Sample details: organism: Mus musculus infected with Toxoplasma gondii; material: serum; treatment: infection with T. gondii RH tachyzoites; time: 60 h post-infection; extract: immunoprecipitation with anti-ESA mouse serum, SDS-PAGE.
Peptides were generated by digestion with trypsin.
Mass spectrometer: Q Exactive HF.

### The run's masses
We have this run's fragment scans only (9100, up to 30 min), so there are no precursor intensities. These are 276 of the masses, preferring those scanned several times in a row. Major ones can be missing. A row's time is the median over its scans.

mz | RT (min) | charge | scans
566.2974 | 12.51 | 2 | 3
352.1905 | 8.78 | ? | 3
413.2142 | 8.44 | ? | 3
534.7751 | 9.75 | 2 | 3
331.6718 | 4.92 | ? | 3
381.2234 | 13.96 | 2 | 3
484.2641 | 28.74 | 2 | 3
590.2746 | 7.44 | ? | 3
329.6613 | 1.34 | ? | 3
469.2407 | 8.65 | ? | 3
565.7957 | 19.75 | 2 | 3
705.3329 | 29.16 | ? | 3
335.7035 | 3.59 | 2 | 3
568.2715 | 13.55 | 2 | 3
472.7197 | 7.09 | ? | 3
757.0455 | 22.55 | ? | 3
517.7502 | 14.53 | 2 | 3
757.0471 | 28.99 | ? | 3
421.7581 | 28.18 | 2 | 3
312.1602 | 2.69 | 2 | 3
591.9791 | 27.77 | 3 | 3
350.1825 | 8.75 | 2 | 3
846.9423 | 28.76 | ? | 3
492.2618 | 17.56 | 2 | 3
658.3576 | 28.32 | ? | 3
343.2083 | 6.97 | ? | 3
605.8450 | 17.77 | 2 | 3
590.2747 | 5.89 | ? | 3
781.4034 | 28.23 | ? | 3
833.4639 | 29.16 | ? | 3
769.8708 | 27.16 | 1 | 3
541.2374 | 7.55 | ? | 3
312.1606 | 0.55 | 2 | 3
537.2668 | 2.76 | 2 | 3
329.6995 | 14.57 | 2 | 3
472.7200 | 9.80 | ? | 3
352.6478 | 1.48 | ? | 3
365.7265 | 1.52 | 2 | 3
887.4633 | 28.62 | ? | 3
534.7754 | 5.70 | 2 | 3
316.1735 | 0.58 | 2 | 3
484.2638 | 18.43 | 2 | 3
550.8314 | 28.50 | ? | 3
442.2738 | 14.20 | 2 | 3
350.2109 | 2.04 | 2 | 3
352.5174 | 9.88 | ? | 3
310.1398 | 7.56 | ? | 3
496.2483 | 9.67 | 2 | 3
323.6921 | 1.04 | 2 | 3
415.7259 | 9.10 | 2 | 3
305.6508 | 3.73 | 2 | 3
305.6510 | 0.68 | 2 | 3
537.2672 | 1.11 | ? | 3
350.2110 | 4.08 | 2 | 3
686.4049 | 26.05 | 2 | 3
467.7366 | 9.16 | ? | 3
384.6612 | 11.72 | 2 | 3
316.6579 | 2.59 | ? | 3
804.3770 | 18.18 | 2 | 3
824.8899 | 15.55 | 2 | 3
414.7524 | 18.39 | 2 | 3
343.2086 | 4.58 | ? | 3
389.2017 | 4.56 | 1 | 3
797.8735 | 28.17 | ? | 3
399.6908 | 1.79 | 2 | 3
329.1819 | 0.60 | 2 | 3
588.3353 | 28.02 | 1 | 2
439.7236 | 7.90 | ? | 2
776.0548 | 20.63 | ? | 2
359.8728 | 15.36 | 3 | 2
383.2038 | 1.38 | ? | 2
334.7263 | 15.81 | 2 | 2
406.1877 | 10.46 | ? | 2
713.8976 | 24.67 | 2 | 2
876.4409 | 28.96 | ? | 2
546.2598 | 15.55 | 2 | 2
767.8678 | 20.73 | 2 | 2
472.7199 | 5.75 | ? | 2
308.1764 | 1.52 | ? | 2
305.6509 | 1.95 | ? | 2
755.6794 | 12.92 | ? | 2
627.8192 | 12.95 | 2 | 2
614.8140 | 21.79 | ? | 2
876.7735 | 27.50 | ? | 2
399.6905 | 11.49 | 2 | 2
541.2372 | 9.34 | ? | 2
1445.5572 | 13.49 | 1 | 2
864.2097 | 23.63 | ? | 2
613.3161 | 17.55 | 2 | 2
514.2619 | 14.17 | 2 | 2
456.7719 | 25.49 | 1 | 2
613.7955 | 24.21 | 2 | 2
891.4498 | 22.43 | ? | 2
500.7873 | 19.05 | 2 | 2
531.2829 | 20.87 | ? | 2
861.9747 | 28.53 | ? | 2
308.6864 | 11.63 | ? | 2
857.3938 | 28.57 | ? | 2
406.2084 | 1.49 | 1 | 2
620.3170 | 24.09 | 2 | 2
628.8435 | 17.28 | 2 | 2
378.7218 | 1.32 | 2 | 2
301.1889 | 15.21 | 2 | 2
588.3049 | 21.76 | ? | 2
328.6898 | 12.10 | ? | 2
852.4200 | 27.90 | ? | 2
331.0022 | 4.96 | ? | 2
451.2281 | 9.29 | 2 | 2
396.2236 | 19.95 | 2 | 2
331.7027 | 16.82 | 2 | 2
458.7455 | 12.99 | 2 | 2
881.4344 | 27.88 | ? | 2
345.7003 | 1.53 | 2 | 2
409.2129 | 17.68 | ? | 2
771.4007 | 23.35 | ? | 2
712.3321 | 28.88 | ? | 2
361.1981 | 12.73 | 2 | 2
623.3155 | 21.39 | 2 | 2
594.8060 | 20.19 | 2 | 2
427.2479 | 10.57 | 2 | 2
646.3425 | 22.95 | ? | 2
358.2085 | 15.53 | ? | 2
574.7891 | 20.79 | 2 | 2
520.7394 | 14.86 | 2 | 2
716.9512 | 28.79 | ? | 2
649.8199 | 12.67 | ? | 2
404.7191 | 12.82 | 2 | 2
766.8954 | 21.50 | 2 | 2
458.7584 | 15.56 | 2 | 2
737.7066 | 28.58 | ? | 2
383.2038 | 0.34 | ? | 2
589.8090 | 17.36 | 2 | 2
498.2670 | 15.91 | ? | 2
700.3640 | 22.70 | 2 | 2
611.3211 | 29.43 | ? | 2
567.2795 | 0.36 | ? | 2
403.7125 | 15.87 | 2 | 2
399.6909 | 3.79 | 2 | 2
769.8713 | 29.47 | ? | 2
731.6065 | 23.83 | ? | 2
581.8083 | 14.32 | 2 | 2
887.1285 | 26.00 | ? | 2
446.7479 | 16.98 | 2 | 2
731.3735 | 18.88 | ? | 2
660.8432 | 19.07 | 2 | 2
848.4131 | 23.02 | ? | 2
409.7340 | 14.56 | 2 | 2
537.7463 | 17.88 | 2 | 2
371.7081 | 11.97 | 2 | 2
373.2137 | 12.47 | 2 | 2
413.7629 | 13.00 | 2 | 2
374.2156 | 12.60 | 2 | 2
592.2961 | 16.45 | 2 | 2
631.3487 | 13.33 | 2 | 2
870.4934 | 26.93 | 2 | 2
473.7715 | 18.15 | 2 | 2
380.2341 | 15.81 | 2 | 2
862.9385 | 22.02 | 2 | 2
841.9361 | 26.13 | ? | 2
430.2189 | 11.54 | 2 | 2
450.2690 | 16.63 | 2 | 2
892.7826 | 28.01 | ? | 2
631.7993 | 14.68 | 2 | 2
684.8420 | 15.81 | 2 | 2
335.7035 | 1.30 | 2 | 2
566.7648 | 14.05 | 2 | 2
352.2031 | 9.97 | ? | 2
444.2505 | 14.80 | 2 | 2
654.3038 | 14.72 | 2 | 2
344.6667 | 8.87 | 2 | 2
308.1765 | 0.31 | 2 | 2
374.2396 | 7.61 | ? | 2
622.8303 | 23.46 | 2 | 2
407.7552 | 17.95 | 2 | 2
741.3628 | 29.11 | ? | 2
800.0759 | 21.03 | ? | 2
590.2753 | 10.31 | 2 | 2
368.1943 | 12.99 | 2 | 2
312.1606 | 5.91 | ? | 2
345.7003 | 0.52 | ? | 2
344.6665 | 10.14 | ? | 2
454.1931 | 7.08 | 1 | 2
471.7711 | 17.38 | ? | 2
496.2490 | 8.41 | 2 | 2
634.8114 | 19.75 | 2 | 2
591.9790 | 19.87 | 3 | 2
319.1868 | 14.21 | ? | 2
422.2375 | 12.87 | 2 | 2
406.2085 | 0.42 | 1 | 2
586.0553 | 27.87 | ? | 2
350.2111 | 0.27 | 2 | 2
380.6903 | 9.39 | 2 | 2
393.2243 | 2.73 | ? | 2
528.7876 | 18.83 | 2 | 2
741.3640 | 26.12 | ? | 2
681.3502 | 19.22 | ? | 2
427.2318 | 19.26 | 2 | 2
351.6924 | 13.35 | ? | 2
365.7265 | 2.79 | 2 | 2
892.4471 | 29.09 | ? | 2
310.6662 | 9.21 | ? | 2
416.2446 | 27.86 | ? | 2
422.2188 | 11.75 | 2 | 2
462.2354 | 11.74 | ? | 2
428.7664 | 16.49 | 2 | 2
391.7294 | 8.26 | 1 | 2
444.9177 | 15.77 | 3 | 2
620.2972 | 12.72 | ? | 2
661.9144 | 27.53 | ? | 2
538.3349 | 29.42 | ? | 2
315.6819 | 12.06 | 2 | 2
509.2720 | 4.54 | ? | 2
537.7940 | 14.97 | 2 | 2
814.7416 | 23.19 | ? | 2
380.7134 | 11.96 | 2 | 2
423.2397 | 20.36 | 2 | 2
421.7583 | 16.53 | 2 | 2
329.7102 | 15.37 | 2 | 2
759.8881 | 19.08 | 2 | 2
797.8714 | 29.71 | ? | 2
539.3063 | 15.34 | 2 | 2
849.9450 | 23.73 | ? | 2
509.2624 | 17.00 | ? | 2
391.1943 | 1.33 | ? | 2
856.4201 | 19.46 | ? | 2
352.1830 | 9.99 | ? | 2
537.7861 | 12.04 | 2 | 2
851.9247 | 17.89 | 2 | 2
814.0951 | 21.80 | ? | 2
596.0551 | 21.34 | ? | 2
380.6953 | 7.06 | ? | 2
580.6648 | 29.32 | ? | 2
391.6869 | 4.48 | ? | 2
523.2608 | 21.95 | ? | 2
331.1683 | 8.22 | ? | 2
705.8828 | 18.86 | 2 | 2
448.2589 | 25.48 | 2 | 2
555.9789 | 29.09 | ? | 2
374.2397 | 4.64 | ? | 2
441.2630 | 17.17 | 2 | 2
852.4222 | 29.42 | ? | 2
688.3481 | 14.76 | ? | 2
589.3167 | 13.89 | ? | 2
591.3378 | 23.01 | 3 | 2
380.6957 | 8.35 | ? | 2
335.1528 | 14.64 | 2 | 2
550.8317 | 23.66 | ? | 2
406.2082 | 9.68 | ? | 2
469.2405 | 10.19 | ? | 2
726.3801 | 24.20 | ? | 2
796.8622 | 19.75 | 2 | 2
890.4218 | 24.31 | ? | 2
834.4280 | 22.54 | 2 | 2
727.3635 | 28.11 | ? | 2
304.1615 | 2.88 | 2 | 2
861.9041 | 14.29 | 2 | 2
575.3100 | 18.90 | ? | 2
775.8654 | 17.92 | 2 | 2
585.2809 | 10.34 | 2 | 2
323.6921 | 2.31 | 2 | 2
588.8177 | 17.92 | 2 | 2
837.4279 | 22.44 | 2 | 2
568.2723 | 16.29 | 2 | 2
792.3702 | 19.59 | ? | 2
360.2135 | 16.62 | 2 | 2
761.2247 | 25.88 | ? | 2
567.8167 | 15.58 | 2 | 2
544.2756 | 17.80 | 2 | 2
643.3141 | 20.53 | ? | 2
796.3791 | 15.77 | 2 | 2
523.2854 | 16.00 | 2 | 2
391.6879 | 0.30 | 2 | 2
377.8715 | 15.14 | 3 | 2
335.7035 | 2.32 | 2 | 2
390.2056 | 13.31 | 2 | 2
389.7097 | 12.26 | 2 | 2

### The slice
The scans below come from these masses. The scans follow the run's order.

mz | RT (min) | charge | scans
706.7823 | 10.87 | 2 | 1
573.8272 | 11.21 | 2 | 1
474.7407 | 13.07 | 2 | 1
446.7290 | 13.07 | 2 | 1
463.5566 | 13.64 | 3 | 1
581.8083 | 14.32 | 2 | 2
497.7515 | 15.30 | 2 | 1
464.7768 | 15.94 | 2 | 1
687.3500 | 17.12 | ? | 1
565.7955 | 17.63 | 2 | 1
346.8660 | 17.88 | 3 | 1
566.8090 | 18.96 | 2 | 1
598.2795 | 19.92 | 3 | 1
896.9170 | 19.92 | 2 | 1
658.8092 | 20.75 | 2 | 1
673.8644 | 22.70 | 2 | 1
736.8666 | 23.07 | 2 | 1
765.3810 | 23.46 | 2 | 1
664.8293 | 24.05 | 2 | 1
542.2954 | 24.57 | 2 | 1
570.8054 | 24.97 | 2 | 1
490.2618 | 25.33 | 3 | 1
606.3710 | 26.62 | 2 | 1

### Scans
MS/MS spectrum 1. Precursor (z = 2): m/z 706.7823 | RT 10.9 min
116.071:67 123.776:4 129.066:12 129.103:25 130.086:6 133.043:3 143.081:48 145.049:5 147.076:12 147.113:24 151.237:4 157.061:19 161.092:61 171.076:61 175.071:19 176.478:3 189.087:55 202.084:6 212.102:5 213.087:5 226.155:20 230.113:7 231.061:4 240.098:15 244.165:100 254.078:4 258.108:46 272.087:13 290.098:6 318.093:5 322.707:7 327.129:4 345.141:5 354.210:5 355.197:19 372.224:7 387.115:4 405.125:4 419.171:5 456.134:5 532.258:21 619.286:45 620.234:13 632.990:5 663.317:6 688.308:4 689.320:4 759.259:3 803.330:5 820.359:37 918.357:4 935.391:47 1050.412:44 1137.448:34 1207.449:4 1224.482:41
Peptide matches:
1. STSSDDNSSC[Carbamidomethyl]QPK 99%
Annotation: 129.103 (y1-H2O+) | 130.086 (y1-NH3+) | 133.043 (immonium C(cam)) | 147.076 (int SS-CO) | 147.113 (y1+) | 157.061 (int SS-H2O) | 161.092 (a2+) | 171.076 (b2-H2O+) | 175.071 (int SS) | 189.087 (b2+) | 202.084 (int NS) | 226.155 (y2-H2O+) | 231.061 (int DD) | 244.165 (y2+) | 258.108 (b3-H2O+) | 272.087 (int SSD-H2O) | 290.098 (int SSD) | 318.093 (int SDD) | 345.141 (b4-H2O+) | 354.210 (y3-H2O+) | 355.197 (y3-NH3+) | 372.224 (y3+) | 405.125 (int SSDD) | 532.258 (y4+) | 619.286 (y5+) | 688.308 (y6-H2O+) | 803.330 (y7-NH3+) | 820.359 (y7+) | 918.357 (y8-NH3+) | 935.391 (y8+) | 1050.412 (y9+) | 1137.448 (y10+) | 1207.449 (y11-NH3+) | 1224.482 (y11+)

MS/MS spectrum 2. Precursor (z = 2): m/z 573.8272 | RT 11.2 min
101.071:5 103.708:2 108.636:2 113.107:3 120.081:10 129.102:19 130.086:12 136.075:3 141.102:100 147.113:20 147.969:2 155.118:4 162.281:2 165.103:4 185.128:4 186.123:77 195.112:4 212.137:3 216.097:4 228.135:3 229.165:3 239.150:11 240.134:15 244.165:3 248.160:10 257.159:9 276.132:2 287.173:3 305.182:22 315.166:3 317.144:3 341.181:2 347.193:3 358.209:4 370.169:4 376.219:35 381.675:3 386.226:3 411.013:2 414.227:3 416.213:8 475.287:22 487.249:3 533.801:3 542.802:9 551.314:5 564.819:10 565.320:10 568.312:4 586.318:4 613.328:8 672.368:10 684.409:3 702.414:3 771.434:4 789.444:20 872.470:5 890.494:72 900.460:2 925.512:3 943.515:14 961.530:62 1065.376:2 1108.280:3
Peptide matches:
1. [Carbamidomethyl]-KATSQVVAGTK 90%
Annotation: 101.071 (immonium Q) | 129.102 (y1-H2O+) | 130.086 (y1-NH3+) | 147.113 (y1+) | 186.123 (b1+) | 216.097 (int SQ) | 228.135 (int QV) | 229.165 (a2+) | 239.150 (b2-H2O+) | 240.134 (b2-NH3+) | 248.160 (y2+) | 257.159 (b2+) | 287.173 (y3-H2O+) | 305.182 (y3+) | 315.166 (int SQV) | 317.144 (int TSQ) | 341.181 (b3-NH3+) | 358.209 (b3+) | 376.219 (y4+) | 416.213 (int TSQV) | 475.287 (y5+) | 564.819 (precursor-H2O++) | 565.320 (precursor-H2O++ iso1) | 672.368 (b6+) | 684.409 (y7-H2O+) | 702.414 (y7+) | 771.434 (b7+) | 789.444 (y8+) | 890.494 (y9+) | 943.515 (y10-H2O+) | 961.530 (y10+)

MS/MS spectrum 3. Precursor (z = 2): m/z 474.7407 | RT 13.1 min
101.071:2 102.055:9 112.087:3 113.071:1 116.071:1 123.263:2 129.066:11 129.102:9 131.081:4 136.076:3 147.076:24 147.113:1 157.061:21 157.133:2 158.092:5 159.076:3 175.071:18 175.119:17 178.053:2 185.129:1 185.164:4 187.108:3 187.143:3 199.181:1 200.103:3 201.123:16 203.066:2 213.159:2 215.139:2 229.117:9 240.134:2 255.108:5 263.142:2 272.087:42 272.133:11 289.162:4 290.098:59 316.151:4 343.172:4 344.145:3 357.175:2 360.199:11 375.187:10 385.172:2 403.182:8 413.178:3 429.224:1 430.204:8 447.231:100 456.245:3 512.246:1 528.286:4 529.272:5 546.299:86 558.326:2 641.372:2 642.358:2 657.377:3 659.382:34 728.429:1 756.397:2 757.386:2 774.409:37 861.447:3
Peptide matches:
1. SSDLVSANR 99%
Annotation: 112.087 (immonium R-NH3) | 131.081 (int SA-CO) | 147.076 (a2+) | 157.061 (b2-H2O+) | 158.092 (y1-NH3+) | 159.076 (int SA) | 175.071 (b2+) | 175.119 (y1+) | 185.164 (int LV-CO) | 187.108 (int VS) | 201.123 (int DL-CO) | 203.066 (int SD) | 213.159 (int LV) | 229.117 (int DL) | 272.087 (b3-H2O+) | 272.133 (y2-NH3+) | 289.162 (y2+) | 290.098 (b3+) | 316.151 (int SDL) | 343.172 (y3-NH3+) | 360.199 (y3+) | 375.187 (a4+) | 385.172 (b4-H2O+) | 403.182 (b4+) | 429.224 (y4-H2O+) | 430.204 (y4-NH3+) | 447.231 (y4+) | 528.286 (y5-H2O+) | 529.272 (y5-NH3+) | 546.299 (y5+) | 641.372 (y6-H2O+) | 642.358 (y6-NH3+) | 659.382 (y6+) | 756.397 (y7-H2O+) | 757.386 (y7-NH3+) | 774.409 (y7+) | 861.447 (y8+)

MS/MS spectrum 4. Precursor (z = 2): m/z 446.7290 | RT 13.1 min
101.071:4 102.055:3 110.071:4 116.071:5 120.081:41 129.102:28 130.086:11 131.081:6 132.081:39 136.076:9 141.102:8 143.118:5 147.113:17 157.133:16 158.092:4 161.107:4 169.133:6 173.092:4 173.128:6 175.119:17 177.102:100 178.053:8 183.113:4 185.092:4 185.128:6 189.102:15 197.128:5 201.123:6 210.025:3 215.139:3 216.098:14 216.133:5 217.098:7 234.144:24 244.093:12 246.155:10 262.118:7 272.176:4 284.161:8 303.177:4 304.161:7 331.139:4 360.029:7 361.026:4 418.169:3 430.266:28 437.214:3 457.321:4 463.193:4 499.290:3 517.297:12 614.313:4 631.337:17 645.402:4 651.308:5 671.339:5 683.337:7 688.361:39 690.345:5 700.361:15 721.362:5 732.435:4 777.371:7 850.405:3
Peptide matches:
1. [Carbamidomethyl]-FGNSPVSK 85%
Annotation: 120.081 (immonium F) | 129.102 (y1-H2O+) | 130.086 (y1-NH3+) | 147.113 (y1+) | 169.133 (int PV-CO) | 177.102 (a1+) | 185.092 (int SP) | 197.128 (int PV) | 216.133 (y2-H2O+) | 234.144 (y2+) | 262.118 (b2+) | 284.161 (int SPV) | 430.266 (y4+) | 463.193 (b4+) | 499.290 (y5-H2O+) | 517.297 (y5+) | 614.313 (y6-NH3+) | 631.337 (y6+) | 671.339 (y7-NH3+) | 688.361 (y7+)

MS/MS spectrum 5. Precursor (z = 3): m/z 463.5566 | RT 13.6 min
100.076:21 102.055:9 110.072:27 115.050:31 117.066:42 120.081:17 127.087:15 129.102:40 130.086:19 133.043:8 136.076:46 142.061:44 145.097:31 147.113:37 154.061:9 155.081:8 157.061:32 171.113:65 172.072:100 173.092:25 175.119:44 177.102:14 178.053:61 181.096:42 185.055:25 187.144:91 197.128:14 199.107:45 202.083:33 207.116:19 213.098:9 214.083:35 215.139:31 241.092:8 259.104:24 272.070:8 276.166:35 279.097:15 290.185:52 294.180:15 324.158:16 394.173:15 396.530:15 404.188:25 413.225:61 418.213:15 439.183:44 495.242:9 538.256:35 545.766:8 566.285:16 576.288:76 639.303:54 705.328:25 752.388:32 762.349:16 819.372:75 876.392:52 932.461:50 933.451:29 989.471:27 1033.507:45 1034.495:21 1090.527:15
Peptide matches:
1. SNPTLNE[Carbamidomethyl]YHTR 65%
2. [Carbamidomethyl]-SNPTLNEYHTR 5%
Annotation for the leading candidate: 110.072 (immonium H) | 136.076 (immonium Y) | 175.119 (y1+) | 185.055 (b2-NH3+) | 202.083 (b2+) | 207.116 (y3++) | 276.166 (y2+) | 396.530 (y9+++) | 413.225 (y3+) | 495.242 (y7++) | 545.766 (y8++) | 576.288 (y4+) | 762.349 (y5+) | 876.392 (y6+) | 989.471 (y7+) | 1090.527 (y8+)

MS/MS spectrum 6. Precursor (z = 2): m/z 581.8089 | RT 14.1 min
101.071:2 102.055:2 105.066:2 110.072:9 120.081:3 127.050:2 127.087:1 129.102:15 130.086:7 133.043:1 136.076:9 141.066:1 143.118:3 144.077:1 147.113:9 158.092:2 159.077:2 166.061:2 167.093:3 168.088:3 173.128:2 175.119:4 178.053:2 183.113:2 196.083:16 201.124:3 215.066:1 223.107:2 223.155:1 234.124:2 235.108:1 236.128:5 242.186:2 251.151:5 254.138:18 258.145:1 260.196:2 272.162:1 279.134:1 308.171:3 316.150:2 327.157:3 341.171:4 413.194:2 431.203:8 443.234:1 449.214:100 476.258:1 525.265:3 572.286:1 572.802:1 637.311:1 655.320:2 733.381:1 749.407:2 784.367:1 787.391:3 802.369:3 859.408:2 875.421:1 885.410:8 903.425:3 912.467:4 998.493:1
Peptide matches:
1. LHYTTE[Carbamidomethyl]TIK 45%
Annotation: 110.072 (immonium H) | 129.102 (y1-H2O+) | 130.086 (y1-NH3+) | 136.076 (immonium Y) | 147.113 (y1+) | 223.155 (a2+) | 242.186 (y2-H2O+) | 251.151 (b2+) | 260.196 (y2+) | 525.265 (y8++) | 572.802 (precursor-H2O++) | 749.407 (y6+) | 784.367 (b6-H2O+) | 802.369 (b6+) | 875.421 (a7+) | 885.410 (b7-H2O+) | 903.425 (b7+) | 912.467 (y7+) | 998.493 (b8-H2O+)

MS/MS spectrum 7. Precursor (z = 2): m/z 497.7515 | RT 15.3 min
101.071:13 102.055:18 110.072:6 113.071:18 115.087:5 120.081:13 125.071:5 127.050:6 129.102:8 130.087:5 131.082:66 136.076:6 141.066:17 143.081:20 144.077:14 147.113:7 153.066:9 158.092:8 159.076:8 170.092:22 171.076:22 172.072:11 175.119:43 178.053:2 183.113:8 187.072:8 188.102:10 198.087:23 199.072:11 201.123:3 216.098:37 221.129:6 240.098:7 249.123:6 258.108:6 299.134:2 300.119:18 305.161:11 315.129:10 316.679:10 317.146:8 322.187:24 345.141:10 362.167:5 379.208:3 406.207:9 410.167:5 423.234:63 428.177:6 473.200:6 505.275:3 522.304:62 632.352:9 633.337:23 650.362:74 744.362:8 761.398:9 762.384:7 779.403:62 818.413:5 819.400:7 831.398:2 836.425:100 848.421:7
Peptide matches:
1. [Carbamidomethyl]-TGEQVTFR 90%
Annotation: 101.071 (immonium Q) | 102.055 (immonium E) | 120.081 (immonium F) | 131.082 (a1+) | 158.092 (y1-NH3+) | 159.076 (b1+) | 175.119 (y1+) | 183.113 (int VT-H2O) | 187.072 (int GE) | 188.102 (a2+) | 198.087 (b2-H2O+) | 201.123 (int VT) | 216.098 (b2+) | 221.129 (int TF-CO) | 240.098 (int EQ-H2O) | 249.123 (int TF) | 258.108 (int EQ) | 305.161 (y2-NH3+) | 315.129 (int GEQ) | 316.679 (y5-H2O++) | 317.146 (a3+) | 322.187 (y2+) | 345.141 (b3+) | 406.207 (y3-NH3+) | 423.234 (y3+) | 473.200 (b4+) | 505.275 (y4-NH3+) | 522.304 (y4+) | 632.352 (y5-H2O+) | 633.337 (y5-NH3+) | 650.362 (y5+) | 761.398 (y6-H2O+) | 762.384 (y6-NH3+) | 779.403 (y6+) | 818.413 (y7-H2O+) | 819.400 (y7-NH3+) | 836.425 (y7+)

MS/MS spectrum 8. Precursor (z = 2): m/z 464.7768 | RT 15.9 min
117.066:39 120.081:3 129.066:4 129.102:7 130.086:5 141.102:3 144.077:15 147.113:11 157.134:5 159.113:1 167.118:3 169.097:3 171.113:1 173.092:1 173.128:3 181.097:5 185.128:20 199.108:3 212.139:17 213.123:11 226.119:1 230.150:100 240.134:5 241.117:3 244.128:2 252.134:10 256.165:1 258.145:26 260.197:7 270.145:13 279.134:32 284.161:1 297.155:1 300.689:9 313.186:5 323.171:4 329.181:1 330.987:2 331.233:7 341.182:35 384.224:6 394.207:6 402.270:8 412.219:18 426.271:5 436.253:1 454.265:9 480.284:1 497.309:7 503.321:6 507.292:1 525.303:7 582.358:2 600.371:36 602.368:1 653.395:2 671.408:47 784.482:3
Peptide matches:
1. [Carbamidomethyl]-SLAPTAAIK 65%
Annotation: 117.066 (a1+) | 129.102 (y1-H2O+) | 130.086 (y1-NH3+) | 141.102 (int AP-CO) | 147.113 (y1+) | 157.134 (int LA-CO) | 169.097 (int AP) | 171.113 (int PT-CO) | 173.092 (int TA) | 181.097 (int PT-H2O) | 185.128 (int LA) | 199.108 (int PT) | 226.119 (int TAA-H2O) | 230.150 (a2+) | 240.134 (b2-H2O+) | 244.128 (int TAA) | 252.134 (int APT-H2O) | 256.165 (int AAI) | 258.145 (b2+) | 260.197 (y2+) | 270.145 (int APT) | 300.689 (y6++) | 329.181 (b3+) | 331.233 (y3+) | 341.182 (int APTA) | 402.270 (y4+) | 454.265 (int PTAAI) | 503.321 (y5+) | 582.358 (y6-H2O+) | 600.371 (y6+) | 653.395 (y7-H2O+) | 671.408 (y7+)

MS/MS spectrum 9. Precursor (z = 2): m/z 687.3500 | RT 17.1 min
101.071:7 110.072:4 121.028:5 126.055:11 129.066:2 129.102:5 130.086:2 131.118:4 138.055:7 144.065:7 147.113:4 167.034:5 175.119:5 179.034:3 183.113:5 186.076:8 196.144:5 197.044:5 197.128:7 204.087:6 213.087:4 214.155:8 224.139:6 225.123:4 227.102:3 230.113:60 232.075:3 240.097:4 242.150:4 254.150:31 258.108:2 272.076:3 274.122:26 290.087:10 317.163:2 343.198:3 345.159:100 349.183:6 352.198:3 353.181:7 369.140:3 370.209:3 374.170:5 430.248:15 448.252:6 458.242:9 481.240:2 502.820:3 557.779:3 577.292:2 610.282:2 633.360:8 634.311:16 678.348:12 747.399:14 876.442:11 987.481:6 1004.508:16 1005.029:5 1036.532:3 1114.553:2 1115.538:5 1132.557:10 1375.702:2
Peptide matches:
1. QLQQELGEVSSR 90%
Annotation: 101.071 (a1+) | 175.119 (y1+) | 214.155 (a2+) | 224.139 (b2-H2O+) | 225.123 (b2-NH3+) | 242.150 (b2+) | 349.183 (y3+) | 352.198 (b3-H2O+) | 353.181 (b3-NH3+) | 370.209 (b3+) | 448.252 (y4+) | 481.240 (b4-NH3+) | 557.779 (y10-H2O++) | 577.292 (y5+) | 610.282 (b5-NH3+) | 634.311 (y6+) | 678.348 (precursor-H2O++) | 747.399 (y7+) | 876.442 (y8+) | 987.481 (y9-NH3+) | 1004.508 (y9+) | 1114.553 (y10-H2O+) | 1115.538 (y10-NH3+) | 1132.557 (y10+)

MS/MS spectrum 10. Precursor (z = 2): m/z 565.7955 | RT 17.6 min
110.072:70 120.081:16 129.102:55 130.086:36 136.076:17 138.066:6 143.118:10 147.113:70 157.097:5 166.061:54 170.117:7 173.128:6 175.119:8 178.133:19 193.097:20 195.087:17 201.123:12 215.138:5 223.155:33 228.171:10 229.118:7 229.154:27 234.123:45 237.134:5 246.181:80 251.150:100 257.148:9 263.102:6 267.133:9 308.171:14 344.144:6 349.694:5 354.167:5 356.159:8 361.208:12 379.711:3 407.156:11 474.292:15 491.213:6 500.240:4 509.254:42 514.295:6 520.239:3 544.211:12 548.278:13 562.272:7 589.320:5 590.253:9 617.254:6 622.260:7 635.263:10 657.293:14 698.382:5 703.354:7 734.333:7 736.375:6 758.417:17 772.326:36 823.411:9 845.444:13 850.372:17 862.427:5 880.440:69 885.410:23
Peptide matches:
1. LHGSFDLDVK 99%
Annotation: 110.072 (immonium H) | 120.081 (immonium F) | 129.102 (y1-H2O+) | 130.086 (y1-NH3+) | 147.113 (y1+) | 195.087 (int HG) | 201.123 (int DL-CO) | 223.155 (a2+) | 228.171 (y2-H2O+) | 229.118 (int DL) | 229.154 (y2-NH3+) | 246.181 (y2+) | 251.150 (b2+) | 263.102 (int FD) | 308.171 (b3+) | 344.144 (int DLD) | 361.208 (y3+) | 407.156 (int GSFD) | 474.292 (y4+) | 491.213 (int FDLD) | 509.254 (y9++) | 589.320 (y5+) | 657.293 (b6+) | 862.427 (y8-H2O+) | 880.440 (y8+) | 885.410 (b8+)

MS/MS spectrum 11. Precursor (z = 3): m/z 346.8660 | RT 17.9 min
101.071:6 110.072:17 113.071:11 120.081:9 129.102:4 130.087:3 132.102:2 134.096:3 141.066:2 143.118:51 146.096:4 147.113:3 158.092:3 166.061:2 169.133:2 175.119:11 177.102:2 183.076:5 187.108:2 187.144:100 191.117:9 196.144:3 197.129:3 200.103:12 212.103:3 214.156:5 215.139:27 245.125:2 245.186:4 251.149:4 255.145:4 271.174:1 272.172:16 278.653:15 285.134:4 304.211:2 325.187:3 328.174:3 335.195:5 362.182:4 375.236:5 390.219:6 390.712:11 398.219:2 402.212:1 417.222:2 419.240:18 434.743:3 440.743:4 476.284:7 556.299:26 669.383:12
Peptide matches:
1. [Carbamidomethyl]-LAQIHFPR 90%
Annotation: 101.071 (immonium Q) | 110.072 (immonium H) | 120.081 (immonium F) | 143.118 (a1+) | 158.092 (y1-NH3+) | 175.119 (y1+) | 200.103 (int AQ) | 214.156 (a2+) | 251.149 (int IH) | 255.145 (y2-NH3+) | 272.172 (y2+) | 278.653 (y4++) | 285.134 (int HF) | 335.195 (y5++) | 390.712 (y6-NH3++) | 398.219 (int IHF) | 402.212 (y3-NH3+) | 419.240 (y3+) | 434.743 (y7++) | 556.299 (y4+) | 669.383 (y5+)

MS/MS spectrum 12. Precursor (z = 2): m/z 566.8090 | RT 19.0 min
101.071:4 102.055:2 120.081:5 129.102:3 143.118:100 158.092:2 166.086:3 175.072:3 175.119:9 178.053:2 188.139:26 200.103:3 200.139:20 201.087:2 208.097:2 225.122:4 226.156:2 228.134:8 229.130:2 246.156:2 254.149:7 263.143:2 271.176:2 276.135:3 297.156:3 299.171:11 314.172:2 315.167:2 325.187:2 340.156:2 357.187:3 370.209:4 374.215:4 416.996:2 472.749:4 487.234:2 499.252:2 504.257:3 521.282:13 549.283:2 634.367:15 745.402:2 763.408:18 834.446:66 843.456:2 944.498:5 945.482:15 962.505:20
Peptide matches:
1. [Carbamidomethyl]-LQAEIFQAR 90%
Annotation: 101.071 (immonium Q) | 102.055 (immonium E) | 120.081 (immonium F) | 143.118 (a1+) | 158.092 (y1-NH3+) | 175.119 (y1+) | 200.103 (int QA) | 201.087 (int AE) | 229.130 (y2-NH3+) | 246.156 (y2+) | 271.176 (a2+) | 276.135 (int FQ) | 299.171 (b2+) | 314.172 (int AEI) | 357.187 (y3-NH3+) | 370.209 (b3+) | 374.215 (y3+) | 472.749 (y8-H2O++) | 499.252 (b4+) | 504.257 (y4-NH3+) | 521.282 (y4+) | 634.367 (y5+) | 745.402 (y6-H2O+) | 763.408 (y6+) | 834.446 (y7+) | 944.498 (y8-H2O+) | 945.482 (y8-NH3+) | 962.505 (y8+)

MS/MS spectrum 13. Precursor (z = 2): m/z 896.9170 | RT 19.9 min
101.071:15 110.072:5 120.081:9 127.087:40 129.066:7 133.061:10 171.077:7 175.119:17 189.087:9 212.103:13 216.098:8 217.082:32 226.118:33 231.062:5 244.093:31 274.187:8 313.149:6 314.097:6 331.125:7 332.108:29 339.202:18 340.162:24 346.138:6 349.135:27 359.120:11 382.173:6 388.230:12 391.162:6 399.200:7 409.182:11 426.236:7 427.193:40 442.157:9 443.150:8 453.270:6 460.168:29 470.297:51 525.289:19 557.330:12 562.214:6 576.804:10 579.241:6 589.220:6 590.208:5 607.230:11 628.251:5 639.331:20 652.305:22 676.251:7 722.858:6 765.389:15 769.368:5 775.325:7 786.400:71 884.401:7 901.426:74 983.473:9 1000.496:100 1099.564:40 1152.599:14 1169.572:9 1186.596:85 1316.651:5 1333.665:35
Peptide matches:
1. TDDQFSVVDFNHNVR 99%
Annotation: 101.071 (immonium Q) | 110.072 (immonium H) | 120.081 (immonium F) | 175.119 (y1+) | 189.087 (a2+) | 216.098 (int DQ-CO) | 217.082 (b2+) | 231.062 (int DD) | 244.093 (int DQ) | 274.187 (y2+) | 314.097 (b3-H2O+) | 332.108 (b3+) | 359.120 (int DDQ) | 388.230 (y3+) | 391.162 (int DQF) | 442.157 (b4-H2O+) | 460.168 (b4+) | 525.289 (y4+) | 579.241 (a5+) | 589.220 (b5-H2O+) | 590.208 (b5-NH3+) | 607.230 (b5+) | 639.331 (y5+) | 676.251 (b6-H2O+) | 722.858 (y12-NH3++) | 769.368 (y6-NH3+) | 775.325 (b7-H2O+) | 786.400 (y6+) | 884.401 (y7-NH3+) | 901.426 (y7+) | 983.473 (y8-NH3+) | 1000.496 (y8+) | 1099.564 (y9+) | 1169.572 (y10-NH3+) | 1186.596 (y10+) | 1333.665 (y11+)

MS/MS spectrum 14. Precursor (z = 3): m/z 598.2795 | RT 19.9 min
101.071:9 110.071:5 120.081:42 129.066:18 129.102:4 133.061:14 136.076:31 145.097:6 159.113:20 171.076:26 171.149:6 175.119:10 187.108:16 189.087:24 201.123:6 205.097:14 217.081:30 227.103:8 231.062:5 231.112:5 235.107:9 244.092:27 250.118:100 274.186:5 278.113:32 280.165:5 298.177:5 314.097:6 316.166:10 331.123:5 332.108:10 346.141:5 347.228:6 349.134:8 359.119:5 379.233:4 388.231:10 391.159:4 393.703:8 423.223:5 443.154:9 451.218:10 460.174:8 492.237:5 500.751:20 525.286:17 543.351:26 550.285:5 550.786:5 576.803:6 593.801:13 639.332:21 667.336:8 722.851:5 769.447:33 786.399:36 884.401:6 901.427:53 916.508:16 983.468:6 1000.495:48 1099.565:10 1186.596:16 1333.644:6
Same neutral mass as scan 13, at another charge and at about the same time. Recurring here: that scan's y3+, y4+, y5+, y6+, y7+, y8+, y9+ and y10+.
Peptide matches:
1. TDDQFSVVDFNHNVR 99%
Annotation: 101.071 (immonium Q) | 110.071 (immonium H) | 120.081 (immonium F) | 159.113 (int SV-CO) | 175.119 (y1+) | 187.108 (int SV) | 189.087 (a2+) | 217.081 (b2+) | 231.062 (int DD) | 235.107 (int FS) | 244.092 (int DQ) | 274.186 (y2+) | 314.097 (b3-H2O+) | 332.108 (b3+) | 359.119 (int DDQ) | 388.231 (y3+) | 391.159 (int DQF) | 393.703 (y6++) | 451.218 (y7++) | 492.237 (y8-NH3++) | 500.751 (y8++) | 525.286 (y4+) | 550.285 (y9++) | 550.786 (y9++ iso1) | 593.801 (y10++) | 639.332 (y5+) | 667.336 (y11++) | 722.851 (y12-NH3++) | 786.399 (y6+) | 884.401 (y7-NH3+) | 901.427 (y7+) | 983.468 (y8-NH3+) | 1000.495 (y8+) | 1099.565 (y9+) | 1186.596 (y10+)

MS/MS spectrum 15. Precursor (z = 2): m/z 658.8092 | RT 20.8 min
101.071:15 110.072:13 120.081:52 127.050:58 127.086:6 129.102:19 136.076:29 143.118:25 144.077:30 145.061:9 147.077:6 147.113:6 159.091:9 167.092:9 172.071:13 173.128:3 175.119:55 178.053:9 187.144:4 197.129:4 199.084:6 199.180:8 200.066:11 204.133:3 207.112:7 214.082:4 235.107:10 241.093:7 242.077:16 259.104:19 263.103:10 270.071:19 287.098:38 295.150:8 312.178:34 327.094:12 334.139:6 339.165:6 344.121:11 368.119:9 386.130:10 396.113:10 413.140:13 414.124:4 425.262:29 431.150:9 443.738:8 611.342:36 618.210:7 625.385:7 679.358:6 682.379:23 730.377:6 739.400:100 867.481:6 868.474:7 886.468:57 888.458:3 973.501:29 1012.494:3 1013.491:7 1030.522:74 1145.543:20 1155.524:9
Peptide matches:
1. [Carbamidomethyl]-NDGSFGAWLHR 80%
Annotation: 110.072 (immonium H) | 120.081 (immonium F) | 127.050 (int GS-H2O) | 144.077 (a1+) | 145.061 (int GS) | 159.091 (immonium W) | 172.071 (b1+) | 175.119 (y1+) | 207.112 (int SF-CO) | 235.107 (int SF) | 259.104 (a2+) | 270.071 (b2-NH3+) | 287.098 (b2+) | 295.150 (y2-NH3+) | 312.178 (y2+) | 327.094 (b3-NH3+) | 344.121 (b3+) | 413.140 (b4-H2O+) | 414.124 (b4-NH3+) | 425.262 (y3+) | 431.150 (b4+) | 443.738 (y7++) | 611.342 (y4+) | 618.210 (b6-NH3+) | 682.379 (y5+) | 739.400 (y6+) | 886.468 (y7+) | 973.501 (y8+) | 1013.491 (y9-NH3+) | 1030.522 (y9+) | 1145.543 (y10+)

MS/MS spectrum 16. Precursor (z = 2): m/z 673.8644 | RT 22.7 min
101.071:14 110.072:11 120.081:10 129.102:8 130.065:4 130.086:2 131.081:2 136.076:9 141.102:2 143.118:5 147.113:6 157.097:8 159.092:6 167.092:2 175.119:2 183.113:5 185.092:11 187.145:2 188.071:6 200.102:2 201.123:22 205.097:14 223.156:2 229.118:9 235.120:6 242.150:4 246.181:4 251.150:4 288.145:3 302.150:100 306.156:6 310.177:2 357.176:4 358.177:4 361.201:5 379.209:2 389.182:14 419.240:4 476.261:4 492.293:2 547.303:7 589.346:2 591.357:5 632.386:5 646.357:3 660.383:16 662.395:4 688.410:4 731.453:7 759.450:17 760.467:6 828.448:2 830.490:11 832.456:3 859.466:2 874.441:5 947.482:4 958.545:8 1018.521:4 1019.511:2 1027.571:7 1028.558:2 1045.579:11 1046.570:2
Peptide matches:
1. APHIQLVAQSPW 99%
Annotation: 101.071 (immonium Q) | 110.072 (immonium H) | 141.102 (a2+) | 157.097 (int SP-CO) | 159.092 (immonium W) | 185.092 (int SP) | 200.102 (int AQ) | 205.097 (y1+) | 223.156 (int HI-CO) | 235.120 (int PH) | 242.150 (int IQ) | 251.150 (int HI) | 288.145 (b3-H2O+) | 302.150 (y2+) | 306.156 (b3+) | 379.209 (int HIQ) | 389.182 (y3+) | 419.240 (b4+) | 476.261 (int PHIQ) | 492.293 (int HIQL) | 547.303 (b5+) | 589.346 (int PHIQL) | 632.386 (a6+) | 660.383 (b6+) | 688.410 (int PHIQLV) | 731.453 (a7+) | 759.450 (b7+) | 830.490 (b8+) | 958.545 (b9+) | 1027.571 (b10-H2O+) | 1028.558 (b10-NH3+) | 1045.579 (b10+)

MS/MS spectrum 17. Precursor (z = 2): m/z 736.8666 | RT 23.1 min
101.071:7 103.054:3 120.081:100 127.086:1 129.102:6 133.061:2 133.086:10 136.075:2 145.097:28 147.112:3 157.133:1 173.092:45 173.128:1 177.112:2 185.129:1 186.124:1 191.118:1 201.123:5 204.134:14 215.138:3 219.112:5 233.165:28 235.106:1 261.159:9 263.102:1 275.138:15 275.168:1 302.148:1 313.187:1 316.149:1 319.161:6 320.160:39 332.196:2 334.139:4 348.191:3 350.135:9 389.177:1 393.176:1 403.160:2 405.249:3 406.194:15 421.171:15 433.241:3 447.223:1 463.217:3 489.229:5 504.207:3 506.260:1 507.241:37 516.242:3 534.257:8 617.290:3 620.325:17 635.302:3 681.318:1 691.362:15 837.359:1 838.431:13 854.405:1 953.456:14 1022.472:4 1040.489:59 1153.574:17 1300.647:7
Peptide matches:
1. TAFISDFAITSDGK 99%
Annotation: 120.081 (immonium F) | 129.102 (y1-H2O+) | 145.097 (a2+) | 147.112 (y1+) | 157.133 (int AI-CO) | 173.092 (b2+) | 173.128 (int IS-CO) | 185.129 (int AI) | 186.124 (y2-H2O+) | 191.118 (int AF-CO) | 201.123 (int IS) | 204.134 (y2+) | 215.138 (int IT) | 219.112 (int AF) | 233.165 (int FI-CO) | 235.106 (int DF-CO) | 261.159 (int FI) | 263.102 (int DF) | 302.148 (b3-H2O+) | 316.149 (int ISD) | 319.161 (y3+) | 320.160 (b3+) | 332.196 (int AFI) | 334.139 (int DFA) | 348.191 (int FIS) | 350.135 (int SDF) | 405.249 (a4+) | 406.194 (y4+) | 421.171 (int SDFA) | 433.241 (b4+) | 447.223 (int DFAI) | 463.217 (int FISD) | 489.229 (y5-H2O+) | 507.241 (y5+) | 617.290 (b6-H2O+) | 620.325 (y6+) | 635.302 (b6+) | 691.362 (y7+) | 838.431 (y8+) | 953.456 (y9+) | 1022.472 (y10-H2O+) | 1040.489 (y10+) | 1153.574 (y11+) | 1300.647 (y12+)

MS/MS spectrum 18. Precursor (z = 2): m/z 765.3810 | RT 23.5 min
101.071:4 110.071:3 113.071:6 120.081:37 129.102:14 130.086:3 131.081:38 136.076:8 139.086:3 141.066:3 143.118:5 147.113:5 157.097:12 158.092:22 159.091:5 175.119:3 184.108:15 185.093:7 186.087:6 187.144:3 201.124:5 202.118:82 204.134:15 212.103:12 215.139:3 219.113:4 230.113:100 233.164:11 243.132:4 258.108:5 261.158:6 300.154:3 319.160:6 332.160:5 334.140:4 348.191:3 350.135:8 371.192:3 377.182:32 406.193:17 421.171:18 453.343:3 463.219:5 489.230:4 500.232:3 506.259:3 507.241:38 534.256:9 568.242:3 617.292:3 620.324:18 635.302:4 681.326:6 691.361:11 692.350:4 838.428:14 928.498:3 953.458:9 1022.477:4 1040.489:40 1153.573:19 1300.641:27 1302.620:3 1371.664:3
Compared with scan 17, the neutral mass is about 57.03 Da heavier. Shared peaks include that scan's y5+, y6+, y7+, y8+, y9+, y10+, y11+ and y12+. Shifted by that mass: scan 17's b2+ to 230.113, b3+ to 377.182.
Peptide matches:
1. [Carbamidomethyl]-TAFISDFAITSDGK 70%
Annotation: 120.081 (immonium F) | 129.102 (y1-H2O+) | 130.086 (y1-NH3+) | 131.081 (a1+) | 147.113 (y1+) | 187.144 (int IT-CO) | 201.124 (int IS) | 202.118 (a2+) | 204.134 (y2+) | 212.103 (b2-H2O+) | 215.139 (int IT) | 219.113 (int AF) | 230.113 (b2+) | 233.164 (int FI-CO) | 261.158 (int FI) | 319.160 (y3+) | 334.140 (int DFA) | 348.191 (int FIS) | 350.135 (int SDF) | 377.182 (b3+) | 406.193 (y4+) | 421.171 (int SDFA) | 463.219 (int FISD) | 489.230 (y5-H2O+) | 507.241 (y5+) | 620.324 (y6+) | 691.361 (y7+) | 838.428 (y8+) | 953.458 (y9+) | 1022.477 (y10-H2O+) | 1040.489 (y10+) | 1153.573 (y11+) | 1300.641 (y12+)

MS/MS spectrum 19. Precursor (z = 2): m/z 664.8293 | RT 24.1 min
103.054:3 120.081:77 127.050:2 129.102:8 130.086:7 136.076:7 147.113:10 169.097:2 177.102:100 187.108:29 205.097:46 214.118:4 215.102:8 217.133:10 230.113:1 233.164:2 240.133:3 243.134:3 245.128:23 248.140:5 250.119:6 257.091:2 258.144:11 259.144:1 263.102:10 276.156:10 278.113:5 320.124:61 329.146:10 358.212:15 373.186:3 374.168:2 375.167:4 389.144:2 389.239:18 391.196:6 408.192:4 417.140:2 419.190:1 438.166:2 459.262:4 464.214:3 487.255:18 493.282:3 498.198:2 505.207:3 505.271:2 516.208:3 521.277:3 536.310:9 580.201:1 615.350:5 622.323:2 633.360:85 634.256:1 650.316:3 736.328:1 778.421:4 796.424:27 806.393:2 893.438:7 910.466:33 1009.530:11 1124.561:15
Peptide matches:
1. GFDVNYPFLEK 99%
Annotation: 120.081 (immonium F) | 129.102 (y1-H2O+) | 130.086 (y1-NH3+) | 136.076 (immonium Y) | 147.113 (y1+) | 177.102 (a2+) | 187.108 (int DV-CO) | 205.097 (b2+) | 214.118 (int VN) | 215.102 (int DV) | 217.133 (int PF-CO) | 243.134 (int LE) | 245.128 (int PF) | 250.119 (int NY-CO) | 258.144 (y2-H2O+) | 263.102 (int FD) | 276.156 (y2+) | 278.113 (int NY) | 320.124 (b3+) | 329.146 (int DVN) | 358.212 (int PFL) | 375.167 (int NYP) | 389.239 (y3+) | 391.196 (a4+) | 408.192 (int YPF) | 419.190 (b4+) | 487.255 (int PFLE) | 505.271 (y8++) | 516.208 (b5-NH3+) | 521.277 (int YPFL) | 536.310 (y4+) | 615.350 (y5-H2O+) | 633.360 (y5+) | 796.424 (y6+) | 893.438 (y7-NH3+) | 910.466 (y7+) | 1009.530 (y8+) | 1124.561 (y9+)

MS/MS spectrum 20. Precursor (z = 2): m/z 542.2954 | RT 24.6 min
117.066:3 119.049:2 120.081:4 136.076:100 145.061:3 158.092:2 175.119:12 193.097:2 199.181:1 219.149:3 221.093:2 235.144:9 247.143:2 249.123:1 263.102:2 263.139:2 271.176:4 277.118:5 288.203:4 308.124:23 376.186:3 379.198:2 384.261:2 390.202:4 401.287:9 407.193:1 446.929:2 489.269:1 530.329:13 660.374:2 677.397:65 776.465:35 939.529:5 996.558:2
Peptide matches:
1. SGYVFELLR 99%
Annotation: 117.066 (a2+) | 120.081 (immonium F) | 136.076 (immonium Y) | 145.061 (b2+) | 158.092 (y1-NH3+) | 175.119 (y1+) | 193.097 (int GY-CO) | 219.149 (int VF-CO) | 221.093 (int GY) | 235.144 (int YV-CO) | 247.143 (int VF) | 249.123 (int FE-CO) | 263.139 (int YV) | 271.176 (y2-NH3+) | 277.118 (int FE) | 288.203 (y2+) | 308.124 (b3+) | 376.186 (int VFE) | 379.198 (a4+) | 384.261 (y3-NH3+) | 390.202 (int FEL) | 401.287 (y3+) | 407.193 (b4+) | 489.269 (int VFEL) | 530.329 (y4+) | 660.374 (y5-NH3+) | 677.397 (y5+) | 776.465 (y6+) | 939.529 (y7+) | 996.558 (y8+)

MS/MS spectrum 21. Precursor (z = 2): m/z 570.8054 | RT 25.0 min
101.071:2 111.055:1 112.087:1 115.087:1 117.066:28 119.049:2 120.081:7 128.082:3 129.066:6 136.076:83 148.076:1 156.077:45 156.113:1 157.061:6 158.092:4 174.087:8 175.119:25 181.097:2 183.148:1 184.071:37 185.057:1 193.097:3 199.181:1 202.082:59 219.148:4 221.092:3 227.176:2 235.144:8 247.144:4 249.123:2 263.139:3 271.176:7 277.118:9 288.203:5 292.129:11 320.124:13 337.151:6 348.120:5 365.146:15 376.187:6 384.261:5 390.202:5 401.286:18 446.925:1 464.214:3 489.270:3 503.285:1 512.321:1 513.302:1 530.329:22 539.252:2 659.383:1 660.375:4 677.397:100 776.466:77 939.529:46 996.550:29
Compared with scan 20, the neutral mass is about 57.02 Da heavier. Recurring here: scan 20's y1+, y2+, y3+, y4+, y5+, y6+, y7+ and y8+. Moved by the same mass: scan 20's b2+ to 202.082, b3+ to 365.146, b4+ to 464.214.
Peptide matches:
1. [Carbamidomethyl]-SGYVFELLR 90%
Annotation: 112.087 (immonium R-NH3) | 117.066 (a1+) | 120.081 (immonium F) | 136.076 (immonium Y) | 158.092 (y1-NH3+) | 174.087 (a2+) | 175.119 (y1+) | 184.071 (b2-H2O+) | 193.097 (int GY-CO) | 199.181 (int LL-CO) | 202.082 (b2+) | 219.148 (int VF-CO) | 221.092 (int GY) | 227.176 (int LL) | 235.144 (int YV-CO) | 247.144 (int VF) | 249.123 (int FE-CO) | 263.139 (int YV) | 271.176 (y2-NH3+) | 277.118 (int FE) | 288.203 (y2+) | 337.151 (a3+) | 365.146 (b3+) | 376.187 (int VFE) | 384.261 (y3-NH3+) | 390.202 (int FEL) | 401.286 (y3+) | 464.214 (b4+) | 489.270 (int VFEL) | 503.285 (int FELL) | 512.321 (y4-H2O+) | 513.302 (y4-NH3+) | 530.329 (y4+) | 539.252 (int YVFE) | 659.383 (y5-H2O+) | 660.375 (y5-NH3+) | 677.397 (y5+) | 776.466 (y6+) | 939.529 (y7+) | 996.550 (y8+)

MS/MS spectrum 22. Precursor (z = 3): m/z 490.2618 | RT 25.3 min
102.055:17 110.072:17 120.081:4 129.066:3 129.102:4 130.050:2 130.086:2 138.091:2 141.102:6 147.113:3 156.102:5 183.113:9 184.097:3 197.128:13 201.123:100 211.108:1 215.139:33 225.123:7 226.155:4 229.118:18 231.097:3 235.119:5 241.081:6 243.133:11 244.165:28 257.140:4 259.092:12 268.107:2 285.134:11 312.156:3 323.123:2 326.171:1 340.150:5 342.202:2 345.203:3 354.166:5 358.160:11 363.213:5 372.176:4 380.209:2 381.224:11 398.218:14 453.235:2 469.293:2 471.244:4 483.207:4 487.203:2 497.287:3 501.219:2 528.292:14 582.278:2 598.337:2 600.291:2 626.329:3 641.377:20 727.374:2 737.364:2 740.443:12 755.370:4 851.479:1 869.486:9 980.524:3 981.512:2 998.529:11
Peptide matches:
1. DLEIEEVLFHPK 99%
Annotation: 102.055 (immonium E) | 110.072 (immonium H) | 120.081 (immonium F) | 129.102 (y1-H2O+) | 130.086 (y1-NH3+) | 147.113 (y1+) | 201.123 (a2+) | 211.108 (b2-H2O+) | 215.139 (int LE-CO) | 225.123 (int LE-H2O) | 226.155 (y2-H2O+) | 229.118 (b2+) | 231.097 (int EE-CO) | 235.119 (int HP) | 241.081 (int EE-H2O) | 243.133 (int LE) | 244.165 (y2+) | 257.140 (int FH-CO) | 259.092 (int EE) | 285.134 (int FH) | 340.150 (b3-H2O+) | 342.202 (int EVL) | 354.166 (int EIE-H2O) | 358.160 (b3+) | 363.213 (y3-H2O+) | 372.176 (int EIE) | 381.224 (y3+) | 398.218 (int LFH) | 453.235 (b4-H2O+) | 471.244 (b4+) | 497.287 (int VLFH) | 501.219 (int EIEE) | 528.292 (y4+) | 582.278 (b5-H2O+) | 600.291 (b5+) | 641.377 (y5+) | 740.443 (y6+) | 851.479 (y7-H2O+) | 869.486 (y7+) | 980.524 (y8-H2O+) | 998.529 (y8+)

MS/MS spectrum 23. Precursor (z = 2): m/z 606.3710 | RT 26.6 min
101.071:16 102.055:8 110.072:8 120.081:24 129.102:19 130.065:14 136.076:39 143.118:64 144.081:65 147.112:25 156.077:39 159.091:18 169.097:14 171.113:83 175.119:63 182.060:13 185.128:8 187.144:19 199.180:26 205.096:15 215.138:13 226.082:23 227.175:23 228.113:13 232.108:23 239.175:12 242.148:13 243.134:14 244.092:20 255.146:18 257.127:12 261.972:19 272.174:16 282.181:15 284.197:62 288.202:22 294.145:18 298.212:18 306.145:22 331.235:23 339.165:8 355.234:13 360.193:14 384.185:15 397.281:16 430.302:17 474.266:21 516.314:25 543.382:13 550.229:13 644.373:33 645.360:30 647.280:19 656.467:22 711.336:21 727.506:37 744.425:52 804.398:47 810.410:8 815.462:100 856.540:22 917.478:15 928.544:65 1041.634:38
Peptide matches:
1. AVLLAVELLDR 99%
Annotation: 102.055 (immonium E) | 143.118 (a2+) | 171.113 (b2+) | 175.119 (y1+) | 284.197 (b3+) | 298.212 (int LLA) | 397.281 (b4+) | 516.314 (y4+) | 645.360 (y5+) | 744.425 (y6+) | 815.462 (y7+) | 928.544 (y8+) | 1041.634 (y9+)

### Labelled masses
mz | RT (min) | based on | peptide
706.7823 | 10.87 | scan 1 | STSSDDNSSC[Carbamidomethyl]QPK
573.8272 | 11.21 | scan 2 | [Carbamidomethyl]-KATSQVVAGTK
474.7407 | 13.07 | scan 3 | SSDLVSANR
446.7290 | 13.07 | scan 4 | [Carbamidomethyl]-FGNSPVSK
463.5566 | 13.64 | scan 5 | SNPTLNE[Carbamidomethyl]YHTR (uncertain)
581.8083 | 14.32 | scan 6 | LHYTTE[Carbamidomethyl]TIK (only a guess)
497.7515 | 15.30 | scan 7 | [Carbamidomethyl]-TGEQVTFR
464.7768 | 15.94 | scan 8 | [Carbamidomethyl]-SLAPTAAIK (uncertain)
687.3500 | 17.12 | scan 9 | QLQQELGEVSSR
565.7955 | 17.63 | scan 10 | LHGSFDLDVK
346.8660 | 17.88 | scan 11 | [Carbamidomethyl]-LAQIHFPR
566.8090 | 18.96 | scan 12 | [Carbamidomethyl]-LQAEIFQAR
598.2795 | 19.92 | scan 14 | TDDQFSVVDFNHNVR
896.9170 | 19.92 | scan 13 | TDDQFSVVDFNHNVR
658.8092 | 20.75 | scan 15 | [Carbamidomethyl]-NDGSFGAWLHR (uncertain)
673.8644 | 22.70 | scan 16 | APHIQLVAQSPW
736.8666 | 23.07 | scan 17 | TAFISDFAITSDGK
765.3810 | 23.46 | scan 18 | [Carbamidomethyl]-TAFISDFAITSDGK (uncertain)
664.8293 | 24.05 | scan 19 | GFDVNYPFLEK
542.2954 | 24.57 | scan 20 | SGYVFELLR
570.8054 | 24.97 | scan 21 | [Carbamidomethyl]-SGYVFELLR
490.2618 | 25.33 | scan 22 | DLEIEEVLFHPK
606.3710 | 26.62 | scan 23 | AVLLAVELLDR